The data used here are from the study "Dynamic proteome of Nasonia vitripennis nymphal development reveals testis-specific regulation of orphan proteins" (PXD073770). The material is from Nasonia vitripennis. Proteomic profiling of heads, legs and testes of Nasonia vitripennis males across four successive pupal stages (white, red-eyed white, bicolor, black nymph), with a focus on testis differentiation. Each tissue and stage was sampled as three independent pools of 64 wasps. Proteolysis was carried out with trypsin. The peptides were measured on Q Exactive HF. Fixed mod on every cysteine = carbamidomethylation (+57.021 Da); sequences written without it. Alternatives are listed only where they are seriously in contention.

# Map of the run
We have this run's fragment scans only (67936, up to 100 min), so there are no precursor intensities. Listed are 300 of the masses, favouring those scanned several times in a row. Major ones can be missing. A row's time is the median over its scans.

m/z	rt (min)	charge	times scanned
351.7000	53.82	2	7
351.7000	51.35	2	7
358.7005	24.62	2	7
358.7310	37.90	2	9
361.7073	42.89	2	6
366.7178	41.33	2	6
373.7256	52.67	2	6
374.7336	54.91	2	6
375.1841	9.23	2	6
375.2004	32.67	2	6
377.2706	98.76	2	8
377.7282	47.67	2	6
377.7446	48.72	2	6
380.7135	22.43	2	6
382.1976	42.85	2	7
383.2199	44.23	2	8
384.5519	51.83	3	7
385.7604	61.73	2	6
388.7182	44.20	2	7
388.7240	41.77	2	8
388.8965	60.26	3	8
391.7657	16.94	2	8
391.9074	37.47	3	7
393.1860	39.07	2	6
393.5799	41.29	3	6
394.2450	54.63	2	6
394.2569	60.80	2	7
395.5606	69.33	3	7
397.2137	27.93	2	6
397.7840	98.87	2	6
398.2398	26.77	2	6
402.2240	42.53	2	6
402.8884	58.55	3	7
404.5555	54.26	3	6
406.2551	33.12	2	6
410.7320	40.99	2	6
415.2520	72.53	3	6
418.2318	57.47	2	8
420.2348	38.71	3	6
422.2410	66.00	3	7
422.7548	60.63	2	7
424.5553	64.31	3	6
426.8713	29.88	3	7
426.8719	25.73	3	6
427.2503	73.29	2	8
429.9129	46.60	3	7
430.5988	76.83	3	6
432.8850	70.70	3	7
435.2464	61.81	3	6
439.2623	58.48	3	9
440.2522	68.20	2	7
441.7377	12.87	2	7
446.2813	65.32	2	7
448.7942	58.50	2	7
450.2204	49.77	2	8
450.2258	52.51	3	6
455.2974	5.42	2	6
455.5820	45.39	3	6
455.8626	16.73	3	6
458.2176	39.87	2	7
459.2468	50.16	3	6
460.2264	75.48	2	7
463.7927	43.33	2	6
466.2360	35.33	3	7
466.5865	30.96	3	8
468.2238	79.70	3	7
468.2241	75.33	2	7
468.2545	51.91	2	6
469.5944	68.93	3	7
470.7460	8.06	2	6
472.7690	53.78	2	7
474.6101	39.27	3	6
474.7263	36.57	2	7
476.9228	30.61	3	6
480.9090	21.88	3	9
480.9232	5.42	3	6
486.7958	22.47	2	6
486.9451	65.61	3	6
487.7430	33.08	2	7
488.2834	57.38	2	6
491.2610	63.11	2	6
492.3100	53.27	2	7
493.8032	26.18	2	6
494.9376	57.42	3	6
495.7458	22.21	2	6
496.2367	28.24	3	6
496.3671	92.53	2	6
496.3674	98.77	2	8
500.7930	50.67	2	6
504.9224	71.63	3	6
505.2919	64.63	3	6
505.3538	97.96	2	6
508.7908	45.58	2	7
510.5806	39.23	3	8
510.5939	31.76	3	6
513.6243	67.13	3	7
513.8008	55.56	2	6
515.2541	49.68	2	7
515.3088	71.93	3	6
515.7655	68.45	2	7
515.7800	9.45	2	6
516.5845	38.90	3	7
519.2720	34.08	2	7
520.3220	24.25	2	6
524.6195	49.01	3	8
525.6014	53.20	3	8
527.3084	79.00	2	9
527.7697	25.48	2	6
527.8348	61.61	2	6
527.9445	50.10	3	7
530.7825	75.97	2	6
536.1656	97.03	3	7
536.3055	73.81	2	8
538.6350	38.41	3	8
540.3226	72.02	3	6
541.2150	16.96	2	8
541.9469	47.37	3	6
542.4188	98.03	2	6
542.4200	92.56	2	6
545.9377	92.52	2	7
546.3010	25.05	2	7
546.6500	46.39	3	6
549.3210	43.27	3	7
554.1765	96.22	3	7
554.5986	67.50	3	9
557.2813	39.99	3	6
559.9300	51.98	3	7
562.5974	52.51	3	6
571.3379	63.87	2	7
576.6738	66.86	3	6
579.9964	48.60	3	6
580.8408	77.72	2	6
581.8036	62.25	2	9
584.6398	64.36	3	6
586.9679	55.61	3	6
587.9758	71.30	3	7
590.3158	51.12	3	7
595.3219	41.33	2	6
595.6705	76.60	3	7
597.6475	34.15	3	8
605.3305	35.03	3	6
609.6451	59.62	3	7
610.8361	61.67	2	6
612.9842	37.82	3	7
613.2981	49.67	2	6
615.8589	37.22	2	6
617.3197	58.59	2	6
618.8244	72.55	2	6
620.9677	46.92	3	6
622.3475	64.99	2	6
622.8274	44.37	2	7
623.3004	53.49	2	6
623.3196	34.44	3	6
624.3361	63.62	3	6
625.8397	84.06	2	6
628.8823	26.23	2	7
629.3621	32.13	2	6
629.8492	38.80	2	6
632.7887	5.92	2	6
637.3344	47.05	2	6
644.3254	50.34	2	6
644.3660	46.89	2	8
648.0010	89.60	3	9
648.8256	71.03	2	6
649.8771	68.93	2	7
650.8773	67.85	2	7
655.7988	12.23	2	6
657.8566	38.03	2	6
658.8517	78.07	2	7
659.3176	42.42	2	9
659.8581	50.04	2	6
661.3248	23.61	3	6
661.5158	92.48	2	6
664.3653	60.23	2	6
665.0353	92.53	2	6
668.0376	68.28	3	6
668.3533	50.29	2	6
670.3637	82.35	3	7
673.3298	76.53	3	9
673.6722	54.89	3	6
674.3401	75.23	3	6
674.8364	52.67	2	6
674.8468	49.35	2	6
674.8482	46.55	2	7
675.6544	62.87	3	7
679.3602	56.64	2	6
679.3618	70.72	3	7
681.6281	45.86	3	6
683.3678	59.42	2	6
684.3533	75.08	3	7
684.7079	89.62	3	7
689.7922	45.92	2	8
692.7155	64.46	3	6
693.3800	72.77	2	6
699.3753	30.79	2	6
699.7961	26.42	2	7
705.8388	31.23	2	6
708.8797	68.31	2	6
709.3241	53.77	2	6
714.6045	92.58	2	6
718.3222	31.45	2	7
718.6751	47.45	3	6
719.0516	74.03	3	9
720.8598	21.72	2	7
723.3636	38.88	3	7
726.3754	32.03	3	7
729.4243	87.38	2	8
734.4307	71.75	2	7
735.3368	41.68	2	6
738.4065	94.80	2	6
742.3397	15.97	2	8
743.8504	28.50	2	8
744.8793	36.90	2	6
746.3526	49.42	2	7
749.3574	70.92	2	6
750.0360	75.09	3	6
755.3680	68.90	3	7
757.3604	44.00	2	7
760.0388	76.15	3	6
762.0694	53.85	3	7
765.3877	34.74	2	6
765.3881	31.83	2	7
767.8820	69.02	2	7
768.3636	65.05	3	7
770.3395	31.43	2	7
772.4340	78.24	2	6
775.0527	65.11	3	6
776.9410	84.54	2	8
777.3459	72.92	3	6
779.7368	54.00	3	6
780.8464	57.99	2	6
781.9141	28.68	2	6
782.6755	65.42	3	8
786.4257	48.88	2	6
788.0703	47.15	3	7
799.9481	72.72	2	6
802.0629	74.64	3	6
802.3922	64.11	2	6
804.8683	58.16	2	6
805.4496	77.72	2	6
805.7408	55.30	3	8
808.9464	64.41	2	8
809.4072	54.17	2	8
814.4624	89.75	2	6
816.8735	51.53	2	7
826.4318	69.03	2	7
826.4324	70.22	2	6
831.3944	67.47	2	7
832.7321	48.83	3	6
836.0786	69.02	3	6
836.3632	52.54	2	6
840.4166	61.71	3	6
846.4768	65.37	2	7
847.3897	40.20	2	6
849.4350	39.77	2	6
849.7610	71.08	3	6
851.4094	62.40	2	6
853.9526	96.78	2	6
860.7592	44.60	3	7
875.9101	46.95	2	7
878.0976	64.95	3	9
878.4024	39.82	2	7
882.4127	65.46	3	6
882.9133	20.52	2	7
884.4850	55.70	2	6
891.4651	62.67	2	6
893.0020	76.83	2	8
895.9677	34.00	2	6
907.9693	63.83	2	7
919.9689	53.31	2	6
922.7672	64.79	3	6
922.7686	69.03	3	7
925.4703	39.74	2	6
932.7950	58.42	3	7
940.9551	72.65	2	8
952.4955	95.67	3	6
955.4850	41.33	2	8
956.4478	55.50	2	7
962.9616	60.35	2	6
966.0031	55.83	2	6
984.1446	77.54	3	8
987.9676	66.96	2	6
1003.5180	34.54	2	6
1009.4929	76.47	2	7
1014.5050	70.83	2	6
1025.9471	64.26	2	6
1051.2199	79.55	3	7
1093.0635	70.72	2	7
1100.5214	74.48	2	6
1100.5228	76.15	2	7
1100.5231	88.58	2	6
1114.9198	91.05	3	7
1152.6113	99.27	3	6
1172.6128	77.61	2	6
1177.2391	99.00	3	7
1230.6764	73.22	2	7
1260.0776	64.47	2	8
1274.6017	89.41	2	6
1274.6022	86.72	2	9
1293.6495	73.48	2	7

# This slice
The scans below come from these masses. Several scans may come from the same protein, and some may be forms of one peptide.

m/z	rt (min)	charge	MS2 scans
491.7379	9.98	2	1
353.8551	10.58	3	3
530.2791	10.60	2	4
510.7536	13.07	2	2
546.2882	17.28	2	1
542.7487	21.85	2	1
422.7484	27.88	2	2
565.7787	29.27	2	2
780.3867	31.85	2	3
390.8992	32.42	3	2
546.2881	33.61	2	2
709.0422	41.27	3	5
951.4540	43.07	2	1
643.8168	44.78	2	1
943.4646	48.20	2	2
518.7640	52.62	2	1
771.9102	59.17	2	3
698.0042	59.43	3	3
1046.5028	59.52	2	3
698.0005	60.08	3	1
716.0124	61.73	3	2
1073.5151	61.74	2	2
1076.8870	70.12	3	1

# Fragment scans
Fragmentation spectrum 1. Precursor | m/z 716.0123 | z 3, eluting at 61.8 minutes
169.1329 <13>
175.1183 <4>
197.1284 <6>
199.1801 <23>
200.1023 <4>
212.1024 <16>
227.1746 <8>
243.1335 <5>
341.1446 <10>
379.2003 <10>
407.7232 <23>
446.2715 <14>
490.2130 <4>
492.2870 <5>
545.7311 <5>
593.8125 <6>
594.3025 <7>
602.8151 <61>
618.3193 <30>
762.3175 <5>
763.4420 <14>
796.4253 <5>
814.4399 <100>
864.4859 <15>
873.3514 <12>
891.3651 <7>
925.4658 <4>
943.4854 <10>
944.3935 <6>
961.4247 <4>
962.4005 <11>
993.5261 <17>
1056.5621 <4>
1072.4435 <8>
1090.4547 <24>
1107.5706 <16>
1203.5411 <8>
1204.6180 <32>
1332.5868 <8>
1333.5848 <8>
Assignment: EGGFAHYEAQLEPVGDASLR
Certainty: 90%
Fragment assignments:
814.4399 → y8
618.3193 → y6
1090.4547 → b10
407.7232 → y8²⁺
446.2715 → y4
169.1329 → internal-PV-CO
873.3514 → b8-H2O
962.4005 → b9
943.4854 → y9
1333.5848 → b12 M+1
1332.5868 → b12
1203.5411 → b11
1072.4435 → b10-H2O
891.3651 → b8
944.3935 → b9-H2O
197.1284 → internal-PV
762.3175 → b7
243.1335 → internal-LE
796.4253 → y8-H2O
545.7311 → b10²⁺
200.1023 → internal-AQ
925.4658 → y9-H2O
175.1183 → y1
1056.5621 → y10
Probable co-eluting peptide: IIPNETGTLITMK (2+, m/z 715.90): b2 227.1746, y3 379.2003, y4 492.2870, y7 763.4420, y8 864.4859, y9 993.5261, y10 1107.5706, y11 1204.6180

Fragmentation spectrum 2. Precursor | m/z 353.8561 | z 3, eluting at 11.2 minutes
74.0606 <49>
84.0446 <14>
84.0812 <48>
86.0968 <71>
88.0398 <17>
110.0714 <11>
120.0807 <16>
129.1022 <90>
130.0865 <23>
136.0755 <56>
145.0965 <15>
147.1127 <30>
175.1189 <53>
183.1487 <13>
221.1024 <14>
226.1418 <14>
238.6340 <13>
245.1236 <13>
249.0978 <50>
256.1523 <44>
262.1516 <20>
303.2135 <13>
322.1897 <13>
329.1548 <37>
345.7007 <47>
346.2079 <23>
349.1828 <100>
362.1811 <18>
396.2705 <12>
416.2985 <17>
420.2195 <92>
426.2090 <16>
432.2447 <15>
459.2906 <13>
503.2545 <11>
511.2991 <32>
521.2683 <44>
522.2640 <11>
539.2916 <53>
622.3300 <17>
Assignment: DGRPITASSR
Certainty: 99%
Fragment assignments:
349.1828 → y3
420.2195 → y4
86.0968 → immonium L/I
175.1189 → y1
539.2916 → b5
74.0606 → immonium T
521.2683 → y5
329.1548 → b3
511.2991 → a5
262.1516 → y2
88.0398 → a1
622.3300 → b6-H2O
426.2090 → b4
245.1236 → y2-NH3
503.2545 → y5-H2O
522.2640 → b5-NH3

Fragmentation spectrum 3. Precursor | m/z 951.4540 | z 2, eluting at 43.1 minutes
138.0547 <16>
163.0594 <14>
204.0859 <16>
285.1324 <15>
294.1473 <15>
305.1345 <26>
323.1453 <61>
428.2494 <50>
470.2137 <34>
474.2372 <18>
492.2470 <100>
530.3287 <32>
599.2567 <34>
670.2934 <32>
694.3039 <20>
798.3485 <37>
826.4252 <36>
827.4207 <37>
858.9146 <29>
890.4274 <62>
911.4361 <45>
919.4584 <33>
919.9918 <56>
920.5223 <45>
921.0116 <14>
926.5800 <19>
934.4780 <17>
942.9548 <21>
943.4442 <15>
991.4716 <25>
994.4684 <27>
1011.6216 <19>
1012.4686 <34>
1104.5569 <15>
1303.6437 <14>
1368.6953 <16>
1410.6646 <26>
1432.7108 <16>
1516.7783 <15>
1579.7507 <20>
Assignment: NAHFEAQLTPVSDPTM[Oxidation]K
Certainty: 99%
Fragment assignments:
492.2470 → y4
890.4274 → y8
323.1453 → b3
428.2494 → y4-CH4SO
911.4361 → b8
798.3485 → b7
826.4252 → y8-CH4SO
1012.4686 → b9
599.2567 → b5
470.2137 → b4
919.4584 → precursor-CH4SO²⁺
670.2934 → b6
858.9146 → y15²⁺
994.4684 → b9-H2O
1410.6646 → b13
305.1345 → b3-H2O
991.4716 → y9
694.3039 → y6
1579.7507 → y14
474.2372 → y4-H2O
1368.6953 → y13-CH4SO
1432.7108 → y13
294.1473 → y2
1104.5569 → y10
285.1324 → internal-HF
1303.6437 → y12

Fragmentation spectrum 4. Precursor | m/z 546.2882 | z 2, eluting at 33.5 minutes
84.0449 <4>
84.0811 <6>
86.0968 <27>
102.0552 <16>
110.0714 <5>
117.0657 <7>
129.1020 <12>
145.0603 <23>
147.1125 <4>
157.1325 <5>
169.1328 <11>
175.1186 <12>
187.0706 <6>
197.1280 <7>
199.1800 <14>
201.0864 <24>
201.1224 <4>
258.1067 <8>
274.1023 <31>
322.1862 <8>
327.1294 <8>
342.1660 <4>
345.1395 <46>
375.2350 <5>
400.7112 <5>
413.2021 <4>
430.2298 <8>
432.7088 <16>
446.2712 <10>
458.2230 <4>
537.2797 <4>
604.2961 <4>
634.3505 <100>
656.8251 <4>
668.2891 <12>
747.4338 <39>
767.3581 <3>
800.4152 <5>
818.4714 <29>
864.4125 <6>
Assignment: SGEAISTASLR
Certainty: 99%
Fragment assignments:
634.3505 → y6
345.1395 → b4
747.4338 → y7
274.1023 → b3
818.4714 → y8
86.0968 → immonium L/I
201.0864 → internal-EA
145.0603 → b2
102.0552 → immonium E
175.1186 → y1
446.2712 → y4
430.2298 → a5
327.1294 → b4-H2O
258.1067 → internal-GEA
117.0657 → a2
187.0706 → internal-GE
375.2350 → y3
458.2230 → b5
201.1224 → internal-IS
84.0449 → immonium E-H2O
537.2797 → precursor-H2O²⁺

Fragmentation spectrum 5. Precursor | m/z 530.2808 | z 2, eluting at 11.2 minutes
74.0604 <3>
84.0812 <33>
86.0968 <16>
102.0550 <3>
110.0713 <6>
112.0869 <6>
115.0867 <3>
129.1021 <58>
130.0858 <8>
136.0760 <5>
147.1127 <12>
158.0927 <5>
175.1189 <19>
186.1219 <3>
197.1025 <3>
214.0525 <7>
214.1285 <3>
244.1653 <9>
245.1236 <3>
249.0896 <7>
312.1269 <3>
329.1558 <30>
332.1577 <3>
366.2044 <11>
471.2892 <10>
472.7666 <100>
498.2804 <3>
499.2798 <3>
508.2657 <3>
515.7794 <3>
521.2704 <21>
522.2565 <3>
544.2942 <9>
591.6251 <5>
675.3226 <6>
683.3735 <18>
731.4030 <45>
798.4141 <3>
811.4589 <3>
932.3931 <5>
Same neutral mass as scan 2, in a different charge state and at about the same time. Shared peaks include scan 2's b3, y1 and y5.
Assignment: DGRPITASSR
Certainty: 99%
Fragment assignments:
472.7666 → y9²⁺
731.4030 → y7
329.1558 → b3
521.2704 → y5
175.1189 → y1
86.0968 → immonium L/I
366.2044 → y7²⁺
112.0869 → immonium R-NH3
158.0927 → y1-NH3
798.4141 → b8
245.1236 → y2-NH3
74.0604 → immonium T
214.1285 → internal-GR
312.1269 → b3-NH3
332.1577 → y3-NH3

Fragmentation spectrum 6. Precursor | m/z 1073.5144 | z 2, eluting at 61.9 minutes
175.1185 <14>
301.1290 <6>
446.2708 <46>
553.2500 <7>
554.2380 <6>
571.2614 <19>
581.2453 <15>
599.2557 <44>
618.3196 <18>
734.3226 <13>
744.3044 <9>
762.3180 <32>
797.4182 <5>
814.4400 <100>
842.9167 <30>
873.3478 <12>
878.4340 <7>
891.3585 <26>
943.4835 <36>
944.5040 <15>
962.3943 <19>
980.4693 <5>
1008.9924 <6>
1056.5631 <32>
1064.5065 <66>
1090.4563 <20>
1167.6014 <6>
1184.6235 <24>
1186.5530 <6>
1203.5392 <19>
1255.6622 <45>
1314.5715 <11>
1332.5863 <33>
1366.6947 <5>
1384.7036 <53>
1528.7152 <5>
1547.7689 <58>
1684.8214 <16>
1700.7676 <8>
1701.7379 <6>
The same neutral mass as scan 1, in a different charge state and at about the same time. Recurring here: that scan's b11, b12, y1, y4, y6, y8, y9 and y10.
Assignment: EGGFAHYEAQLEPVGDASLR
Certainty: 99%
Fragment assignments:
814.4400 → y8
1064.5065 → precursor-H2O²⁺
1547.7689 → y14
1384.7036 → y13
446.2708 → y4
1255.6622 → y12
599.2557 → b6
943.4835 → y9
1332.5863 → b12
1056.5631 → y10
762.3180 → b7
842.9167 → y15²⁺
891.3585 → b8
1184.6235 → y11
1090.4563 → b10
962.3943 → b9
571.2614 → a6
1203.5392 → b11
618.3196 → y6
1684.8214 → y15
581.2453 → b6-H2O
175.1185 → y1
734.3226 → a7
873.3478 → b8-H2O
1314.5715 → b12-H2O
744.3044 → b7-H2O
878.4340 → y16²⁺
301.1290 → internal-HY
1008.9924 → y19²⁺
1167.6014 → y11-NH3
1528.7152 → b14
1366.6947 → y13-H2O
797.4182 → y8-NH3

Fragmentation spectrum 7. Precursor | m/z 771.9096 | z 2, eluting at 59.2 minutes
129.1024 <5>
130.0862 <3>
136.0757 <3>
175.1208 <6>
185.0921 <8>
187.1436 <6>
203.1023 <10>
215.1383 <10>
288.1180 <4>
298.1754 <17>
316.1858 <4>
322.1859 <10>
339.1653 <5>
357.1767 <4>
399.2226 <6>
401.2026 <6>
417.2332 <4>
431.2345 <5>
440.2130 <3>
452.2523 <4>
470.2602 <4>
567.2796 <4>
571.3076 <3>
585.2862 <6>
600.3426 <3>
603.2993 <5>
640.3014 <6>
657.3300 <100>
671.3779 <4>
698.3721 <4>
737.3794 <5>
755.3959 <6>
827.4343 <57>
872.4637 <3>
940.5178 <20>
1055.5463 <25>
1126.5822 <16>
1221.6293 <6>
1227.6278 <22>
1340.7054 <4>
Assignment: TTITADLGIPEQQR
Certainty: 99%
Fragment assignments:
657.3300 → y5
827.4343 → y7
1055.5463 → y9
1227.6278 → y11
940.5178 → y8
298.1754 → b3-H2O
1126.5822 → y10
203.1023 → b2
215.1383 → internal-TI
185.0921 → b2-H2O
187.1436 → internal-TI-CO
175.1208 → y1
755.3959 → b8-H2O
399.2226 → b4-H2O
640.3014 → y5-NH3
585.2862 → b6-H2O
401.2026 → internal-ITAD
431.2345 → y3
603.2993 → b6
417.2332 → b4
357.1767 → internal-ADLG
316.1858 → b3
698.3721 → b7-H2O
288.1180 → internal-TAD
470.2602 → b5-H2O
1340.7054 → y12

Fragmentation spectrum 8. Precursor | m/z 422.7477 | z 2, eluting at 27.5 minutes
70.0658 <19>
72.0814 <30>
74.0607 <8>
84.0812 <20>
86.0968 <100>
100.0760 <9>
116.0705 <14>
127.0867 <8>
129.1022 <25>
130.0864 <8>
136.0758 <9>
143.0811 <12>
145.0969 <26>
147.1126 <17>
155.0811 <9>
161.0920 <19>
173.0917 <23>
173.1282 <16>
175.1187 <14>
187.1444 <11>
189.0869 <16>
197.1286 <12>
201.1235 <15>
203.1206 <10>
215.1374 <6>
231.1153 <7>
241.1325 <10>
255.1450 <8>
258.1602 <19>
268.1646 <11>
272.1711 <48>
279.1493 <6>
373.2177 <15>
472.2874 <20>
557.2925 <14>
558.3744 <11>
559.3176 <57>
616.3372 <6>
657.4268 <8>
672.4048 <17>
Assignment: ATLSVTPR
Certainty: 99%
Fragment assignments:
86.0968 → immonium L/I
559.3176 → y5
272.1711 → y2
72.0814 → immonium V
145.0969 → a2
173.0917 → b2
472.2874 → y4
70.0658 → immonium P
672.4048 → y6
173.1282 → internal-LS-CO
201.1235 → internal-LS
373.2177 → y3
175.1187 → y1
197.1286 → internal-TL-H2O
268.1646 → b3-H2O
187.1444 → internal-TL-CO
155.0811 → b2-H2O
255.1450 → y2-NH3
74.0607 → immonium T
215.1374 → internal-TL

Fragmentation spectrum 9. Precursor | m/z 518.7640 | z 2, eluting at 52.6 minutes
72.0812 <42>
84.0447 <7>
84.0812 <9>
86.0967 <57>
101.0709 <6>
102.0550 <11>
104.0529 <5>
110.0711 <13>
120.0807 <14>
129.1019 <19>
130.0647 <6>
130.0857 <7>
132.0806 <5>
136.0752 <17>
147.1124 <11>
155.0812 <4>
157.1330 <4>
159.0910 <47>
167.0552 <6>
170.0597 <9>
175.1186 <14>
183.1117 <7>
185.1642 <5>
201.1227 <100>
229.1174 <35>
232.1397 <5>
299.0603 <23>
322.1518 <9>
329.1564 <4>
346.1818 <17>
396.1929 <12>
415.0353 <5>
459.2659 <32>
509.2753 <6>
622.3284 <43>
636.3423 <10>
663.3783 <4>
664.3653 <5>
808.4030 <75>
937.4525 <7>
Assignment: VEWYINGR
Certainty: 99%
Fragment assignments:
201.1227 → a2
808.4030 → y6
86.0967 → immonium L/I
159.0910 → immonium W
622.3284 → y5
72.0812 → immonium V
229.1174 → b2
459.2659 → y4
346.1818 → y3
136.0752 → immonium Y
175.1186 → y1
396.1929 → y6-NH3²⁺
102.0550 → immonium E
84.0447 → immonium E-H2O
937.4525 → y7
232.1397 → y2
329.1564 → y3-NH3

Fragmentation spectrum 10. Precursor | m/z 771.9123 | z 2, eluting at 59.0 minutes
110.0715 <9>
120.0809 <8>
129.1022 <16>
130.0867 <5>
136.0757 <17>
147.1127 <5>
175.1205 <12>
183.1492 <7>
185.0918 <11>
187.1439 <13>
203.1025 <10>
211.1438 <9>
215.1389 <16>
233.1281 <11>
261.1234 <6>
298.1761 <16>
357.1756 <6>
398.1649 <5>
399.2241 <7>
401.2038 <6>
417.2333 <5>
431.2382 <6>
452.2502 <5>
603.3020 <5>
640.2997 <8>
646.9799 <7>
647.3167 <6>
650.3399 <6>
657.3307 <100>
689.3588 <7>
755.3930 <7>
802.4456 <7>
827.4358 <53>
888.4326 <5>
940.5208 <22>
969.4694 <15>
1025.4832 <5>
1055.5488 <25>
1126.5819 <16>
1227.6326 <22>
The same precursor as scan 7 and at about the same time. The peaks in common include scan 7's y1, y3, y5, y7, y8, y9, y10 and y11.
Assignment: TTITADLGIPEQQR
Certainty: 99%
Fragment assignments:
657.3307 → y5
827.4358 → y7
1055.5488 → y9
940.5208 → y8
1227.6326 → y11
215.1389 → internal-TI
1126.5819 → y10
298.1761 → b3-H2O
187.1439 → internal-TI-CO
175.1205 → y1
185.0918 → b2-H2O
203.1025 → b2
211.1438 → internal-IP
640.2997 → y5-NH3
183.1492 → internal-IP-CO
755.3930 → b8-H2O
399.2241 → b4-H2O
401.2038 → internal-ITAD
357.1756 → internal-ADLG
431.2382 → y3
417.2333 → b4
603.3020 → b6

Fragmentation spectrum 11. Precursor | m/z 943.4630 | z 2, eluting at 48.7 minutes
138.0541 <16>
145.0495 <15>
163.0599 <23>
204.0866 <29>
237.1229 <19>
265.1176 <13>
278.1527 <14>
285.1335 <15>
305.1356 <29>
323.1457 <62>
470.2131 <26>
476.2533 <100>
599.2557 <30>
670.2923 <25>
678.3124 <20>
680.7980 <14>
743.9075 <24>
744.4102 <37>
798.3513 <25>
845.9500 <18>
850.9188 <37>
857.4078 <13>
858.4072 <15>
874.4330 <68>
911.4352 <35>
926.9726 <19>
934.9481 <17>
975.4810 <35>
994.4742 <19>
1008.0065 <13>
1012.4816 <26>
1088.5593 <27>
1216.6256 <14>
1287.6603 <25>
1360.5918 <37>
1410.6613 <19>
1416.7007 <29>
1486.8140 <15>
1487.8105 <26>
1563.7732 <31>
Compared with scan 3, this peptide measures about 15.98 Da lighter. The peaks in common include scan 3's b3, b4, b5, b6, b7, b8, b9 and b13. Moved by the same mass: that scan's y4 to 476.2533, y6 to 678.3124, y8 to 874.4330, y9 to 975.4810, y10 to 1088.5593.
Assignment: NAHFEAQLTPVSDPTMK
Certainty: 99%
Fragment assignments:
476.2533 → y4
874.4330 → y8
323.1457 → b3
850.9188 → y15²⁺
975.4810 → y9
911.4352 → b8
1563.7732 → y14
599.2557 → b5
1416.7007 → y13
305.1356 → b3-H2O
1088.5593 → y10
470.2131 → b4
1012.4816 → b9
1287.6603 → y12
798.3513 → b7
670.2923 → b6
678.3124 → y6
1410.6613 → b13
994.4742 → b9-H2O
934.9481 → precursor-NH3²⁺
285.1335 → internal-HF
278.1527 → y2
1216.6256 → y11
857.4078 → y8-NH3

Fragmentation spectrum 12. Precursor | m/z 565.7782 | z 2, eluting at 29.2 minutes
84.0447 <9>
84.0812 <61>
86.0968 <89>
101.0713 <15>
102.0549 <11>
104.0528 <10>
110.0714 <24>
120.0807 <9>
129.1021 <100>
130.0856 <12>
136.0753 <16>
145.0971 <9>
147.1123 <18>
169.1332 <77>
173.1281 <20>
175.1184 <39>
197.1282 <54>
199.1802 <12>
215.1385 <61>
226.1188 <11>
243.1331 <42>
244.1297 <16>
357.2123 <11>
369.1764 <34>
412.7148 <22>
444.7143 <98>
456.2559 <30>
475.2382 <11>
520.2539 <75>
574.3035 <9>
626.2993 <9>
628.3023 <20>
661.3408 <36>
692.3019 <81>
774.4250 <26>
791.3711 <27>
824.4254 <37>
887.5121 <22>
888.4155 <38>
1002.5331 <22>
Assignment: IEPVGDPTM[Oxidation]R
Certainty: 99%
Fragment assignments:
444.7143 → y8²⁺
86.0968 → immonium L/I
692.3019 → y6
169.1332 → internal-PV-CO
520.2539 → y4
215.1385 → a2
197.1282 → internal-PV
243.1331 → b2
175.1184 → y1
888.4155 → y8
824.4254 → y8-CH4SO
369.1764 → internal-PVGD
456.2559 → y4-CH4SO
791.3711 → y7
412.7148 → y8-CH4SO²⁺
628.3023 → y6-CH4SO
102.0549 → immonium E
104.0528 → immonium M
84.0447 → immonium E-H2O
Probable co-eluting peptide: KDILSVYHR (2+, m/z 565.82): b2 244.1297, b3 357.2123, y3 475.2382, y4 574.3035, y5 661.3408, y6 774.4250, y7 887.5121, y8 1002.5331

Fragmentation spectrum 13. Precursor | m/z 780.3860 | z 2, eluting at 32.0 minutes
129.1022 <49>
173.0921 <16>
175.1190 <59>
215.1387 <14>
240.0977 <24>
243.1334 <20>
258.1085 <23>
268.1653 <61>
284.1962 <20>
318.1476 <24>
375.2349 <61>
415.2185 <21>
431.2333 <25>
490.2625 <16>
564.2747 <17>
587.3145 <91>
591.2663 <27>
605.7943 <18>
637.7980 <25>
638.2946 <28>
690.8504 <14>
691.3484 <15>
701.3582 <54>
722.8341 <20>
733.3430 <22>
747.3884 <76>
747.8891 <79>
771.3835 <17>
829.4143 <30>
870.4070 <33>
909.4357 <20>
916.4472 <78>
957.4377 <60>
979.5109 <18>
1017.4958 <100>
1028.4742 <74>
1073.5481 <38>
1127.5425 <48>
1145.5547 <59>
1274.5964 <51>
Assignment: ATIEQTSQNPDSLR
Certainty: 99%
Fragment assignments:
1017.4958 → y9
587.3145 → y5
916.4472 → y8
375.2349 → y3
268.1653 → b3-H2O
175.1190 → y1
1145.5547 → y10
701.3582 → y6
1274.5964 → y11
1127.5425 → y10-H2O
829.4143 → y7
638.2946 → y11²⁺ M+1
637.7980 → y11²⁺
240.0977 → internal-EQ-H2O
258.1085 → internal-EQ
415.2185 → b4
243.1334 → internal-IE
771.3835 → precursor-H2O²⁺
564.2747 → y10-H2O²⁺
490.2625 → y4
173.0921 → b2
215.1387 → internal-TI
Probable co-eluting peptide: IGIM[Oxidation]VASHNEDTVR (2+, m/z 779.39): b3 284.1962, b4 431.2333, y6 733.3430, y7 870.4070, y8 957.4377, y9 1028.4742

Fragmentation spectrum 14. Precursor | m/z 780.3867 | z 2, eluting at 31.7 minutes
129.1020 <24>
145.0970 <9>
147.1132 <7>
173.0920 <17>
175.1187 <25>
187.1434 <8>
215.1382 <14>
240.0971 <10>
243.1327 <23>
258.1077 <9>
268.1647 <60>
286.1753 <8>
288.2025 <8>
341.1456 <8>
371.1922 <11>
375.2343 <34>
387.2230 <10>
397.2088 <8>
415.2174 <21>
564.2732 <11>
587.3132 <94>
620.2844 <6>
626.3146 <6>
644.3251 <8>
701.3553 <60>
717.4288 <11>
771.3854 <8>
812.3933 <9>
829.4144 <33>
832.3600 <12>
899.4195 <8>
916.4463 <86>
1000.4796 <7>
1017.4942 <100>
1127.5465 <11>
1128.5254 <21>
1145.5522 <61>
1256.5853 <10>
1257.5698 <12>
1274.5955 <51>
The same precursor as scan 13 and at about the same time. The peaks in common include that scan's y3, y5, y6, y7, y8, y9, y10 and y11.
Assignment: ATIEQTSQNPDSLR
Certainty: 99%
Fragment assignments:
1017.4942 → y9
587.3132 → y5
916.4463 → y8
1145.5522 → y10
701.3553 → y6
268.1647 → b3-H2O
1274.5955 → y11
375.2343 → y3
829.4144 → y7
175.1187 → y1
243.1327 → internal-IE
1128.5254 → y10-NH3
415.2174 → b4
173.0920 → b2
215.1382 → internal-TI
1257.5698 → y11-NH3
564.2732 → y10-H2O²⁺
371.1922 → internal-IEQ
1127.5465 → y10-H2O
1256.5853 → y11-H2O
387.2230 → a4
240.0971 → internal-EQ-H2O
258.1077 → internal-EQ
145.0970 → a2
812.3933 → y7-NH3
288.2025 → y2
771.3854 → precursor-H2O²⁺
397.2088 → b4-H2O
187.1434 → internal-TI-CO
644.3251 → b6
286.1753 → b3
899.4195 → y8-NH3
626.3146 → b6-H2O

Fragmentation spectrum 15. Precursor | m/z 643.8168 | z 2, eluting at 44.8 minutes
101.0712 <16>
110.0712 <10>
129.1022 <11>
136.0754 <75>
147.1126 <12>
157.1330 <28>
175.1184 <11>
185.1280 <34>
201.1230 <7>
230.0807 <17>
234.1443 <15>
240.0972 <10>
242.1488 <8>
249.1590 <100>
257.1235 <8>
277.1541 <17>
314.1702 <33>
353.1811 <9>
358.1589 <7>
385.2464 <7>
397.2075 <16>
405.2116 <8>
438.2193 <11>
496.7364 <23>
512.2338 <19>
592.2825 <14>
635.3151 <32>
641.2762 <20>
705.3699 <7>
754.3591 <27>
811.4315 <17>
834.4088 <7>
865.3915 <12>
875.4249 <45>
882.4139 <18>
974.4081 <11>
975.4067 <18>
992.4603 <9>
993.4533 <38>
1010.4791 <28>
Assignment: YIQQLEDYSK
Certainty: 99%
Fragment assignments:
249.1590 → a2
136.0754 → immonium Y
993.4533 → y8-NH3
1010.4791 → y8
754.3591 → y6
496.7364 → y8-H2O²⁺
641.2762 → y5
512.2338 → y4
882.4139 → y7
277.1541 → b2
397.2075 → y3
101.0712 → immonium Q
234.1443 → y2
147.1126 → y1
865.3915 → y7-NH3
129.1022 → y1-H2O
992.4603 → y8-H2O
257.1235 → internal-QQ
405.2116 → b3
242.1488 → internal-IQ
358.1589 → internal-LED

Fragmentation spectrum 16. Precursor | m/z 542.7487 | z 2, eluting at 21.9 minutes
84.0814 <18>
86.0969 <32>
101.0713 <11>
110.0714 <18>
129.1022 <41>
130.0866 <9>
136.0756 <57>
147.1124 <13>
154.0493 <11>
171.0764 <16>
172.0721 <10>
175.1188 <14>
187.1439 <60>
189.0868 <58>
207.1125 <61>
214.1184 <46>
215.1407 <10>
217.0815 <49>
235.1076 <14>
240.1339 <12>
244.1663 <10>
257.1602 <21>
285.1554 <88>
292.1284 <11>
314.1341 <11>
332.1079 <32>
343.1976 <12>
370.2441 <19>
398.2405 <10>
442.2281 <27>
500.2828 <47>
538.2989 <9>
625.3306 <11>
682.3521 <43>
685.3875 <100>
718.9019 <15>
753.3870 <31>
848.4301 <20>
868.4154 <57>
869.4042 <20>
Assignment: SEDAGSYTVR
Certainty: 99%
Fragment assignments:
189.0868 → a2
136.0756 → immonium Y
868.4154 → y8
217.0815 → b2
682.3521 → y6
332.1079 → b3
753.3870 → y7
257.1602 → y2-NH3
175.1188 → y1
625.3306 → y5
538.2989 → y4
Probable co-eluting peptide: GGVAIPSEKPK (2+, m/z 541.81): y1 147.1124, b3 214.1184, y2 244.1663, b4 285.1554, b5 398.2405, y6 685.3875

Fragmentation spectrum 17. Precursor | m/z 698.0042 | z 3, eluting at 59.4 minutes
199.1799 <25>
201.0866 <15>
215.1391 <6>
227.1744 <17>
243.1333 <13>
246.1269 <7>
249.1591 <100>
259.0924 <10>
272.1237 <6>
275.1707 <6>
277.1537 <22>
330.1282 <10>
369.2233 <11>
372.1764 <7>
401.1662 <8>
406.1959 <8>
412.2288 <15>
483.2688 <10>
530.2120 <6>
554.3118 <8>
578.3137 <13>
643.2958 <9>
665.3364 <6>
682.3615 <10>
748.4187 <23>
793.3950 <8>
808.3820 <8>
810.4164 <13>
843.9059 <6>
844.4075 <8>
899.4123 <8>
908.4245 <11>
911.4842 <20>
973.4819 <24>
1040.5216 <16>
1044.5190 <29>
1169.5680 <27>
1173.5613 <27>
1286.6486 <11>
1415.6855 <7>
Assignment: YIEAAEELEAYQQAAHQK
Certainty: 99%
Fragment assignments:
249.1591 → a2
1044.5190 → y9
1173.5613 → y10
973.4819 → y8
277.1537 → b2
201.0866 → internal-EA
412.2288 → y3
810.4164 → y7
243.1333 → internal-IE
1286.6486 → y11
908.4245 → y16²⁺
259.0924 → internal-EE
682.3615 → y6
483.2688 → y4
330.1282 → internal-AEE
808.3820 → y14²⁺
406.1959 → b3
793.3950 → y7-NH3
844.4075 → y15²⁺ M+1
401.1662 → internal-EAAE
1415.6855 → y12
372.1764 → internal-EEL
272.1237 → internal-EAA
843.9059 → y15²⁺
215.1391 → internal-IE-CO
665.3364 → y6-NH3
275.1707 → y2

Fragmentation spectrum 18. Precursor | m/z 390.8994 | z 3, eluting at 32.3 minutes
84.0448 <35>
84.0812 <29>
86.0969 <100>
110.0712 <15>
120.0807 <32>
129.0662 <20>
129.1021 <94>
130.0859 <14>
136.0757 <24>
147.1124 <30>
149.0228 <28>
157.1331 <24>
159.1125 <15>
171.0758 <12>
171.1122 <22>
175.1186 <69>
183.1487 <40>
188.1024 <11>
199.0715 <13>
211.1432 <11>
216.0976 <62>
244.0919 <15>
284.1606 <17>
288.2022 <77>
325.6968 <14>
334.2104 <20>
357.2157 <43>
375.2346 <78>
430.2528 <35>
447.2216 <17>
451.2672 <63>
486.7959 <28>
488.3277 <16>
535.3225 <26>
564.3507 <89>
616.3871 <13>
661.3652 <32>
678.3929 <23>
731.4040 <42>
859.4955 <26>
Assignment: TPIKDQISIR
Certainty: 99%
Fragment assignments:
86.0969 → immonium L/I
375.2346 → y3
288.2022 → y2
175.1186 → y1
357.2157 → y9³⁺
731.4040 → y6
84.0448 → immonium Q-NH3
430.2528 → y7²⁺
84.0812 → immonium K-NH3
486.7959 → y8²⁺
535.3225 → y9²⁺
859.4955 → y7
171.1122 → a2

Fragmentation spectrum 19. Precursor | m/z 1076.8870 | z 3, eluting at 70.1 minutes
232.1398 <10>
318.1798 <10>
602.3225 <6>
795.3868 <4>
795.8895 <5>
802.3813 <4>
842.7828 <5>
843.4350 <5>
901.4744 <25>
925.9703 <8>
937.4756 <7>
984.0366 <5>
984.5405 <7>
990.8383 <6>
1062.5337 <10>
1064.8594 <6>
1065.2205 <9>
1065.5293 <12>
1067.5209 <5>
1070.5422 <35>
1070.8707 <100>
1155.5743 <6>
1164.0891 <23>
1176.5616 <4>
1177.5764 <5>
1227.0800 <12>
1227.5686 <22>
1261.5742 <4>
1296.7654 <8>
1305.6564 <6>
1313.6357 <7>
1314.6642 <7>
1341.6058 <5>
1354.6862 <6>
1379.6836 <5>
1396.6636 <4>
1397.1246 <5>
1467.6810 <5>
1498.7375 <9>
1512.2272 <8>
Assignment: QESVEETSSQRPVFIRPLQDLGELQEGR via the M+1 peak
Certainty: 60%
Fragment assignments:
1070.8707 → precursor-NH3³⁺
1070.5422 → precursor-H2O³⁺
901.4744 → y8
1164.0891 → b20²⁺
232.1398 → y2
1498.7375 → b26²⁺
1313.6357 → b23²⁺
937.4756 → b16²⁺
984.5405 → y17²⁺ M+1
1354.6862 → y12
990.8383 → y26³⁺
602.3225 → y5
1155.5743 → b20-NH3²⁺
1341.6058 → b12-NH3
984.0366 → y17²⁺
1261.5742 → b11

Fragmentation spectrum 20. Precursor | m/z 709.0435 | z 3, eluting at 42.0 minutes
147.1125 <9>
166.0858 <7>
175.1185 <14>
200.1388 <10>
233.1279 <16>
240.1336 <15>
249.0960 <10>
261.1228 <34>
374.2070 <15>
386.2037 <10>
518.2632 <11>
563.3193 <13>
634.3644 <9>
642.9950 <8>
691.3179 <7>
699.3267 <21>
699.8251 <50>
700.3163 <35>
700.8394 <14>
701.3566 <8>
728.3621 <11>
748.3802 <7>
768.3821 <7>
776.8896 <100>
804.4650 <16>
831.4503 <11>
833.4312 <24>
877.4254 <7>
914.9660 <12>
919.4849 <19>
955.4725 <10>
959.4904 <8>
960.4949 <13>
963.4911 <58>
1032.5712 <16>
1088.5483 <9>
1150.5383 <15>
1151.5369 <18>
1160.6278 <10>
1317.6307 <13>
Assignment: AKPYLPPSEEDRIYPPPR
Certainty: 90%
Fragment assignments:
776.8896 → y13²⁺
963.4911 → y16²⁺
833.4312 → y14²⁺
374.2070 → internal-PYL
175.1185 → y1
914.9660 → y15²⁺
728.3621 → y12²⁺
200.1388 → b2
768.3821 → y13-NH3²⁺

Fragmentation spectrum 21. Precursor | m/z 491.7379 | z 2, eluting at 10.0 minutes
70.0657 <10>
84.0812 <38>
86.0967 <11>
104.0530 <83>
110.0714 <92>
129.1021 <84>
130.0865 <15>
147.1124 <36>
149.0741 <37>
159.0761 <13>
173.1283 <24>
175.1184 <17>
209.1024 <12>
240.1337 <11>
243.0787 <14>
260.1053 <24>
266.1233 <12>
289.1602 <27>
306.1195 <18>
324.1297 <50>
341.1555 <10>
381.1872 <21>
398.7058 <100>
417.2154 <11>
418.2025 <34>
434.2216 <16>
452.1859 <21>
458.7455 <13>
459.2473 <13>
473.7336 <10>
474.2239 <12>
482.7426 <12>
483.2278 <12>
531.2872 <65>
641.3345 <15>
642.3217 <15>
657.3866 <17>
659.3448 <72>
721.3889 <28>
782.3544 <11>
Assignment: DAHQIEGGR
Certainty: 99%
Fragment assignments:
398.7058 → y7²⁺
110.0714 → immonium H
659.3448 → y6
531.2872 → y5
324.1297 → b3
418.2025 → y4
289.1602 → y3
452.1859 → b4
306.1195 → b3-H2O
175.1184 → y1
434.2216 → y8²⁺
641.3345 → y6-H2O
642.3217 → y6-NH3
159.0761 → a2
483.2278 → precursor-NH3²⁺
209.1024 → internal-AH
266.1233 → internal-HQ
86.0967 → immonium L/I

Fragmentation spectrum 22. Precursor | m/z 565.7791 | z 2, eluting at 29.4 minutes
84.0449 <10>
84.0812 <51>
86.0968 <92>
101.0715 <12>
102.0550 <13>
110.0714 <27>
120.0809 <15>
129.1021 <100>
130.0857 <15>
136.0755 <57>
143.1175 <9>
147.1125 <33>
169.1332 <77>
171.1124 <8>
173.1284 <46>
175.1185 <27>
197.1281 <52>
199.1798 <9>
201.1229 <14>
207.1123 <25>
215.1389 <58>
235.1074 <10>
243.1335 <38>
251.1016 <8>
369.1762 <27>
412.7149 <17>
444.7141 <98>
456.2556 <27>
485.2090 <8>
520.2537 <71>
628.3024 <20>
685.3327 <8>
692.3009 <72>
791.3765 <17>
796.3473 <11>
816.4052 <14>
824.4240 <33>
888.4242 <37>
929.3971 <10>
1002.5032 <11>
Same precursor as scan 12 and at about the same time. Recurring here: scan 12's b2, y1, y4, y6, y7, y8 and y8²⁺.
Assignment: IEPVGDPTM[Oxidation]R
Certainty: 99%
Fragment assignments:
444.7141 → y8²⁺
86.0968 → immonium L/I
692.3009 → y6
520.2537 → y4
215.1389 → a2
243.1335 → b2
888.4242 → y8
824.4240 → y8-CH4SO
456.2556 → y4-CH4SO
175.1185 → y1
369.1762 → internal-PVGD
628.3024 → y6-CH4SO
412.7149 → y8-CH4SO²⁺
791.3765 → y7
102.0550 → immonium E
84.0449 → immonium E-H2O

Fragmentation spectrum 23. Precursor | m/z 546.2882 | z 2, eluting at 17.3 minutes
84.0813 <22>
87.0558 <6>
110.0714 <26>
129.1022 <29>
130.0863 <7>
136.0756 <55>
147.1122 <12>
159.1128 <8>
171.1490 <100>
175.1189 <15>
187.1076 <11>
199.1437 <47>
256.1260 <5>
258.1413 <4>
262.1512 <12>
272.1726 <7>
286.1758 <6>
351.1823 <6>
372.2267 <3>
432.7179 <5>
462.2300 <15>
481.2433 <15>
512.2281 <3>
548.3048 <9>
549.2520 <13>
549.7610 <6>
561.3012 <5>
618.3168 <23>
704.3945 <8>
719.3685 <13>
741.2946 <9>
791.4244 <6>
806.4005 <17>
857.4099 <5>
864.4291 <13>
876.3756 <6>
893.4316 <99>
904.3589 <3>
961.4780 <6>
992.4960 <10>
Assignment: VVSSTGVAESR
Certainty: 99%
Fragment assignments:
171.1490 → a2
893.4316 → y9
199.1437 → b2
618.3168 → y6
806.4005 → y8
175.1189 → y1
462.2300 → y4
719.3685 → y7
262.1512 → y2
187.1076 → internal-VS
992.4960 → y10
159.1128 → internal-VS-CO
286.1758 → b3
351.1823 → y7-H2O²⁺
561.3012 → y5

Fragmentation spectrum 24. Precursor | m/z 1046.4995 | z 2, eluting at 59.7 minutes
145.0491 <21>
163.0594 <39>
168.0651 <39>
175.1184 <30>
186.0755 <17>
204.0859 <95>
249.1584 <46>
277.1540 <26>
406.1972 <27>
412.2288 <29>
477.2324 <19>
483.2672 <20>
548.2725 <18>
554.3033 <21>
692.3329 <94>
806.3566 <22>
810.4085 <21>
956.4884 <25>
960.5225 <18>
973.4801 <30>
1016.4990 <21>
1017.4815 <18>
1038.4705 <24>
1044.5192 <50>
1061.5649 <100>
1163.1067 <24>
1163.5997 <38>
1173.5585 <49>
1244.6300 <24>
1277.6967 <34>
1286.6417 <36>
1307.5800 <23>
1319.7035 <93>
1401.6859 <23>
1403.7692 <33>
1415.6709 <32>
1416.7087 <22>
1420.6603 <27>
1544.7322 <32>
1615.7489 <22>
The same neutral mass as scan 17, at another charge and at about the same time. Shared peaks include scan 17's y3, y4, y7, y8, y9, y10, y11 and y12.
Assignment: YIEAAEELEAYQQAAHQK
Certainty: 99%
Fragment assignments:
1044.5192 → y9
1173.5585 → y10
249.1584 → a2
1286.6417 → y11
1415.6709 → y12
1544.7322 → y13
973.4801 → y8
412.2288 → y3
406.1972 → b3
277.1540 → b2
1615.7489 → y14
806.3566 → b7
554.3033 → y5
810.4085 → y7
483.2672 → y4
477.2324 → b4
548.2725 → b5

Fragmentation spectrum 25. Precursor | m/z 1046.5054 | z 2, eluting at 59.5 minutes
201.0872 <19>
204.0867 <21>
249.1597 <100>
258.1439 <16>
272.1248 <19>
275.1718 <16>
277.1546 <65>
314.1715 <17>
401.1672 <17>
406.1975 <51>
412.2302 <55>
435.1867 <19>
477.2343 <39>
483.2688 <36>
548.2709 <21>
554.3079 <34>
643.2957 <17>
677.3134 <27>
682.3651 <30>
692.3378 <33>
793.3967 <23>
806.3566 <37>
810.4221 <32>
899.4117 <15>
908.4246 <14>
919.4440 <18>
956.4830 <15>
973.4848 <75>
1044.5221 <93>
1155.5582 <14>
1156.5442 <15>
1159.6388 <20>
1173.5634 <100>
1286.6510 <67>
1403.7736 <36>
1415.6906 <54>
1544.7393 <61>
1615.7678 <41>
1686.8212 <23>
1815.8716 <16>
The same neutral mass as scan 17, at another charge and at about the same time. Shared peaks include that scan's y6, y7, y8, y9, y10, y11, y12 and y16²⁺.
Assignment: YIEAAEELEAYQQAAHQK
Certainty: 99%
Fragment assignments:
249.1597 → a2
1173.5634 → y10
1044.5221 → y9
973.4848 → y8
1286.6510 → y11
277.1546 → b2
1544.7393 → y13
412.2302 → y3
1415.6906 → y12
406.1975 → b3
1615.7678 → y14
477.2343 → b4
806.3566 → b7
483.2688 → y4
554.3079 → y5
810.4221 → y7
682.3651 → y6
677.3134 → b6
1686.8212 → y15
793.3967 → y7-NH3
548.2709 → b5
201.0872 → internal-EA
272.1248 → internal-EAA
919.4440 → b8
314.1715 → internal-IEA
401.1672 → internal-EAAE
258.1439 → y2-NH3
275.1718 → y2
1156.5442 → y10-NH3
1155.5582 → y10-H2O
908.4246 → y16²⁺

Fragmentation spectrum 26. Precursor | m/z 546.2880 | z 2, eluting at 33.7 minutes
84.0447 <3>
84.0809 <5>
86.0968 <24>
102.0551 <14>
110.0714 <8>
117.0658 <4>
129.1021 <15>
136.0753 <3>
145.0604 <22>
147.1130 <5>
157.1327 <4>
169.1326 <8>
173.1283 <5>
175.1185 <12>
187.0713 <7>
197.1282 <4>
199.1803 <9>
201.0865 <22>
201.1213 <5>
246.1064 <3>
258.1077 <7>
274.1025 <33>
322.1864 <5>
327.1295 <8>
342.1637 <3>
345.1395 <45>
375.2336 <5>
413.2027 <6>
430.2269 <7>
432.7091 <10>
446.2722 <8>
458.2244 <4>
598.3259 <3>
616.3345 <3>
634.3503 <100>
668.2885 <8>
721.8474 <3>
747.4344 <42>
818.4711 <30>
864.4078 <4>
The same precursor as scan 4 and at about the same time. The peaks in common include that scan's b4, b5, y1, y3, y4, y6, y7 and y8.
Assignment: SGEAISTASLR
Certainty: 99%
Fragment assignments:
634.3503 → y6
345.1395 → b4
747.4344 → y7
274.1025 → b3
818.4711 → y8
86.0968 → immonium L/I
145.0604 → b2
201.0865 → internal-EA
102.0551 → immonium E
175.1185 → y1
327.1295 → b4-H2O
446.2722 → y4
187.0713 → internal-GE
430.2269 → a5
258.1077 → internal-GEA
201.1213 → internal-IS
375.2336 → y3
173.1283 → internal-IS-CO
117.0658 → a2
458.2244 → b5
616.3345 → y6-H2O
84.0447 → immonium E-H2O
246.1064 → a3

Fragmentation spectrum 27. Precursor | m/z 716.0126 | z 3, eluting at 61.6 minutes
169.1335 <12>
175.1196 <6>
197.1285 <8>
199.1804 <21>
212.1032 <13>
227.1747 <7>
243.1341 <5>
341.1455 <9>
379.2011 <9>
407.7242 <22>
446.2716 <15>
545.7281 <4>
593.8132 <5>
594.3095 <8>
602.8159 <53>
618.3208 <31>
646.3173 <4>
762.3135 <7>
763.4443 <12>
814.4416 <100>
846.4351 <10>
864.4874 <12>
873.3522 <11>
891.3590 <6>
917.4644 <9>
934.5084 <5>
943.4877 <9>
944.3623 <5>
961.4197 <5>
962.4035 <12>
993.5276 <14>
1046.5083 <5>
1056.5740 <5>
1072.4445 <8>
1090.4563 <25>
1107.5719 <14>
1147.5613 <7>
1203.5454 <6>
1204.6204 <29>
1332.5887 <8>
The same precursor as scan 1 and at about the same time. Shared peaks include scan 1's b12, y1, y4, y6, y8, y8²⁺, y9 and y10.
Assignment: EGGFAHYEAQLEPVGDASLR
Certainty: 90%
Fragment assignments:
814.4416 → y8
618.3208 → y6
1090.4563 → b10
407.7242 → y8²⁺
446.2716 → y4
169.1335 → internal-PV-CO
962.4035 → b9
873.3522 → b8-H2O
943.4877 → y9
1332.5887 → b12
1072.4445 → b10-H2O
197.1285 → internal-PV
762.3135 → b7
891.3590 → b8
1203.5454 → b11
175.1196 → y1
243.1341 → internal-LE
1056.5740 → y10
545.7281 → b10²⁺
Probable co-eluting peptide: IIPNETGTLITMK (2+, m/z 715.90): b2 227.1747, y3 379.2011, y8 864.4874, y9 993.5276, y10 1107.5719, y11 1204.6204

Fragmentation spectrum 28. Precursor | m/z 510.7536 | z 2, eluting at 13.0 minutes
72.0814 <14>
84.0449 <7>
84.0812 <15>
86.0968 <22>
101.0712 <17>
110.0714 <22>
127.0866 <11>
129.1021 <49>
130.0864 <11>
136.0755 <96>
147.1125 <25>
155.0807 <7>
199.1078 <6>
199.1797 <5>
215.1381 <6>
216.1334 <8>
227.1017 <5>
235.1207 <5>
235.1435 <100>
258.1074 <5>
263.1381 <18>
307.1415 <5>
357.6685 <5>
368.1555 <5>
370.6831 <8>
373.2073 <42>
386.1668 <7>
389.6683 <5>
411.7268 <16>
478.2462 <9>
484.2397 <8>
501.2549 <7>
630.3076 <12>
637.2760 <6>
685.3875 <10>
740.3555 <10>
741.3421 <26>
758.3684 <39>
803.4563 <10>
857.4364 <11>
Assignment: YVQEQPEK
Certainty: 99%
Fragment assignments:
235.1435 → a2
136.0755 → immonium Y
129.1021 → y1-H2O
373.2073 → y3
758.3684 → y6
741.3421 → y6-NH3
147.1125 → y1
263.1381 → b2
101.0712 → immonium Q
84.0812 → immonium K-NH3
72.0814 → immonium V
630.3076 → y5
130.0864 → y1-NH3
857.4364 → y7
740.3555 → y6-H2O
484.2397 → y4-NH3
370.6831 → y6-H2O²⁺
386.1668 → internal-QEQ
84.0449 → immonium E-H2O
199.1078 → internal-PE-CO
258.1074 → internal-QE
227.1017 → internal-PE
307.1415 → y5-NH3²⁺
368.1555 → internal-QEQ-H2O

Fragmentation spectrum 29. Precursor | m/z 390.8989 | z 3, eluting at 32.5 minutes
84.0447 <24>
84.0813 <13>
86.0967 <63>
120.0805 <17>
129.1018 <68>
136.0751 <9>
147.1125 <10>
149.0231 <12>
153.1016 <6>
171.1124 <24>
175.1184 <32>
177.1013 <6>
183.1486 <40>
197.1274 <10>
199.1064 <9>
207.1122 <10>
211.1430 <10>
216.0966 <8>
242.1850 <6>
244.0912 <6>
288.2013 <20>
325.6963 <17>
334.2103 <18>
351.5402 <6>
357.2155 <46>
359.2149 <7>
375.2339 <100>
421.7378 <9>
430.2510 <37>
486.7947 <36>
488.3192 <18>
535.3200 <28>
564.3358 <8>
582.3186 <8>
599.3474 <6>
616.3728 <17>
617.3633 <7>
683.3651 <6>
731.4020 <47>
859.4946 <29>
The same precursor as scan 18 and at about the same time. Recurring here: that scan's y2, y3, y6, y7, y7²⁺, y8²⁺, y9²⁺ and y9³⁺.
Assignment: TPIKDQISIR
Certainty: 99%
Fragment assignments:
375.2339 → y3
86.0967 → immonium L/I
731.4020 → y6
357.2155 → y9³⁺
183.1486 → internal-PI-CO
430.2510 → y7²⁺
486.7947 → y8²⁺
175.1184 → y1
859.4946 → y7
535.3200 → y9²⁺
171.1124 → a2
84.0447 → immonium Q-NH3
288.2013 → y2
488.3192 → y4
616.3728 → y5
84.0813 → immonium K-NH3
211.1430 → internal-PI
421.7378 → y7-NH3²⁺
199.1064 → b2
216.0966 → internal-DQ-CO
582.3186 → internal-PIKDQ
683.3651 → b6
599.3474 → y5-NH3
242.1850 → internal-IK
244.0912 → internal-DQ

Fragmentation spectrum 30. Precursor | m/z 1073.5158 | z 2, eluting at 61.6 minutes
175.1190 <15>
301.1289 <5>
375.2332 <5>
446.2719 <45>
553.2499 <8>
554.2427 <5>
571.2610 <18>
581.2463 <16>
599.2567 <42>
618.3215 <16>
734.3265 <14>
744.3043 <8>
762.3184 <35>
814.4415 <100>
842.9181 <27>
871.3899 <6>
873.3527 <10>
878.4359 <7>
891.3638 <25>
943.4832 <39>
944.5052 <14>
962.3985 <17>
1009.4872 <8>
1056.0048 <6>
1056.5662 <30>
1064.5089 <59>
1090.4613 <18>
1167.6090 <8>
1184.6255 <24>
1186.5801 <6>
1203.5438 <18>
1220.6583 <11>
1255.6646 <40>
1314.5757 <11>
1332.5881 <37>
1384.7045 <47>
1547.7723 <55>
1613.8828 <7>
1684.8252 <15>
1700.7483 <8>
The same neutral mass as scan 27, in a different charge state and at about the same time. The peaks in common include that scan's b11, b12, y1, y4, y6, y8, y9 and y10.
Assignment: EGGFAHYEAQLEPVGDASLR
Certainty: 99%
Fragment assignments:
814.4415 → y8
1064.5089 → precursor-H2O²⁺
1547.7723 → y14
1384.7045 → y13
446.2719 → y4
599.2567 → b6
1255.6646 → y12
943.4832 → y9
1332.5881 → b12
762.3184 → b7
1056.5662 → y10
842.9181 → y15²⁺
891.3638 → b8
1184.6255 → y11
1090.4613 → b10
571.2610 → a6
1203.5438 → b11
962.3985 → b9
581.2463 → b6-H2O
618.3215 → y6
1684.8252 → y15
175.1190 → y1
734.3265 → a7
1314.5757 → b12-H2O
873.3527 → b8-H2O
744.3043 → b7-H2O
1700.7483 → b16
1167.6090 → y11-NH3
878.4359 → y16²⁺
375.2332 → y3
301.1289 → internal-HY

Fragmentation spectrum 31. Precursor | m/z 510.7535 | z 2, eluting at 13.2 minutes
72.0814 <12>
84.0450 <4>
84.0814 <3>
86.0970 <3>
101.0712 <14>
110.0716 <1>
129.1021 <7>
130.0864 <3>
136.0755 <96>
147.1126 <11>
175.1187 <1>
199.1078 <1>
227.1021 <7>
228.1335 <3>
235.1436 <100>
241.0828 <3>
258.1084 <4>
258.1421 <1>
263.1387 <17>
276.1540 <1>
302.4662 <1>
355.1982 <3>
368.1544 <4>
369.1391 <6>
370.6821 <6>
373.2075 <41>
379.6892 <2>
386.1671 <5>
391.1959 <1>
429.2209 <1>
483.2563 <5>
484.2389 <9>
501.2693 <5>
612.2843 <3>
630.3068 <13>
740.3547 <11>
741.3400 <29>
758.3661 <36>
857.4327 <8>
Same precursor as scan 28 and at about the same time. Recurring here: that scan's b2, y1, y3, y5, y6 and y7.
Assignment: YVQEQPEK
Certainty: 99%
Fragment assignments:
235.1436 → a2
136.0755 → immonium Y
373.2075 → y3
758.3661 → y6
741.3400 → y6-NH3
263.1387 → b2
101.0712 → immonium Q
630.3068 → y5
72.0814 → immonium V
740.3547 → y6-H2O
147.1126 → y1
484.2389 → y4-NH3
857.4327 → y7
129.1021 → y1-H2O
227.1021 → internal-PE
370.6821 → y6-H2O²⁺
386.1671 → internal-QEQ
483.2563 → y4-H2O
501.2693 → y4
258.1084 → internal-QE
368.1544 → internal-QEQ-H2O
84.0450 → immonium E-H2O
130.0864 → y1-NH3
84.0814 → immonium K-NH3
355.1982 → y3-H2O
228.1335 → internal-VQ
379.6892 → y6²⁺
391.1959 → b3
429.2209 → y7²⁺
258.1421 → y2-H2O
199.1078 → internal-PE-CO
276.1540 → y2

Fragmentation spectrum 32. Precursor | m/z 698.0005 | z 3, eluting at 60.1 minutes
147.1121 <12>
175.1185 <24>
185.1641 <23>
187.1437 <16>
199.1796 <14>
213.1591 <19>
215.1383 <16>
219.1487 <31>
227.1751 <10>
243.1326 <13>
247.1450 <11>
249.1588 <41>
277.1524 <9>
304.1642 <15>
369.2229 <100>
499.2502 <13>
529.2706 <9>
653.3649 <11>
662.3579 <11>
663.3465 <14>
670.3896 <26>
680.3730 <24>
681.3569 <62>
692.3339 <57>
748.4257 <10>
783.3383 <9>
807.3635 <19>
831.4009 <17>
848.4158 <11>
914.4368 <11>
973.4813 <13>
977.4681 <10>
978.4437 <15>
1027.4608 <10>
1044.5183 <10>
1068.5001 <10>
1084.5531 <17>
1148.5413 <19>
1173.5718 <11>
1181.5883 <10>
The same neutral mass as scan 24, in a different charge state and at about the same time. Shared peaks include that scan's b2, y8 and y9.
Assignment: YIEAAEELEAYQQAAHQK
Certainty: 90%
Fragment assignments:
249.1588 → a2
973.4813 → y8
147.1121 → y1
1044.5183 → y9
277.1524 → b2

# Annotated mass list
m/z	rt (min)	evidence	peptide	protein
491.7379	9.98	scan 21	DAHQIEGGR	Titin (A0A7M7QQV0)
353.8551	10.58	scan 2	DGRPITASSR	Titin (A0A7M7QQV0)
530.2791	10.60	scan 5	DGRPITASSR	Titin (A0A7M7QQV0)
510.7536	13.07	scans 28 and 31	YVQEQPEK	Titin (A0A7M7QQV0)
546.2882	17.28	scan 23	VVSSTGVAESR	Titin (A0A7M7QQV0)
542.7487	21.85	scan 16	SEDAGSYTVR	Titin (A0A7M7QQV0)
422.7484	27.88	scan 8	ATLSVTPR	Titin (A0A7M7QQV0)
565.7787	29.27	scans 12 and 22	IEPVGDPTM[Oxidation]R	Titin (A0A7M7QQV0)
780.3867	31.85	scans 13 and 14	ATIEQTSQNPDSLR	Titin (A0A7M7QQV0)
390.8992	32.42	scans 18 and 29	TPIKDQISIR	Titin (A0A7M7QQV0)
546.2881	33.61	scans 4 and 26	SGEAISTASLR	Titin (A0A7M7QQV0)
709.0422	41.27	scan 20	AKPYLPPSEEDRIYPPPR	Titin (A0A7M7QQV0)
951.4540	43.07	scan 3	NAHFEAQLTPVSDPTM[Oxidation]K	Titin (A0A7M7QQV0)
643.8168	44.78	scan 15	YIQQLEDYSK	Titin (A0A7M7QQV0)
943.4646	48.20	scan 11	NAHFEAQLTPVSDPTMK	Titin (A0A7M7QQV0)
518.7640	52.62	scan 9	VEWYINGR	Titin (A0A7M7QQV0)
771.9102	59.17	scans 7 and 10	TTITADLGIPEQQR	Titin (A0A7M7QQV0)
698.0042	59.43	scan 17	YIEAAEELEAYQQAAHQK	Titin (A0A7M7QQV0)
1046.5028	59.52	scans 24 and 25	YIEAAEELEAYQQAAHQK	Titin (A0A7M7QQV0)
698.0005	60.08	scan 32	YIEAAEELEAYQQAAHQK	Titin (A0A7M7QQV0)
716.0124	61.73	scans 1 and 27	EGGFAHYEAQLEPVGDASLR	Titin (A0A7M7QQV0)
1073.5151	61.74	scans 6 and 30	EGGFAHYEAQLEPVGDASLR	Titin (A0A7M7QQV0)
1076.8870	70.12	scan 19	QESVEETSSQRPVFIRPLQDLGELQEGR via the M+1 peak (uncertain)	Titin (A0A7M7QQV0), if the peptide is right

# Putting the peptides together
- Scans 1, 2, 3, 4, 5, 6, 7, 8, 9, 10, 11, 12, 13, 14, 15, 16, 17, 18, 20, 21, 22, 23, 24, 25, 26, 27, 28, 29, 30, 31 and 32: 17 peptides of Titin (A0A7M7QQV0). These scans cover residues 591-608, 615-623, 630-647, 683-725, 757-773, 779-788, 807-816, 821-831, 836-875 and 883-912 of its 20151 residues. Scan 19 may belong here too.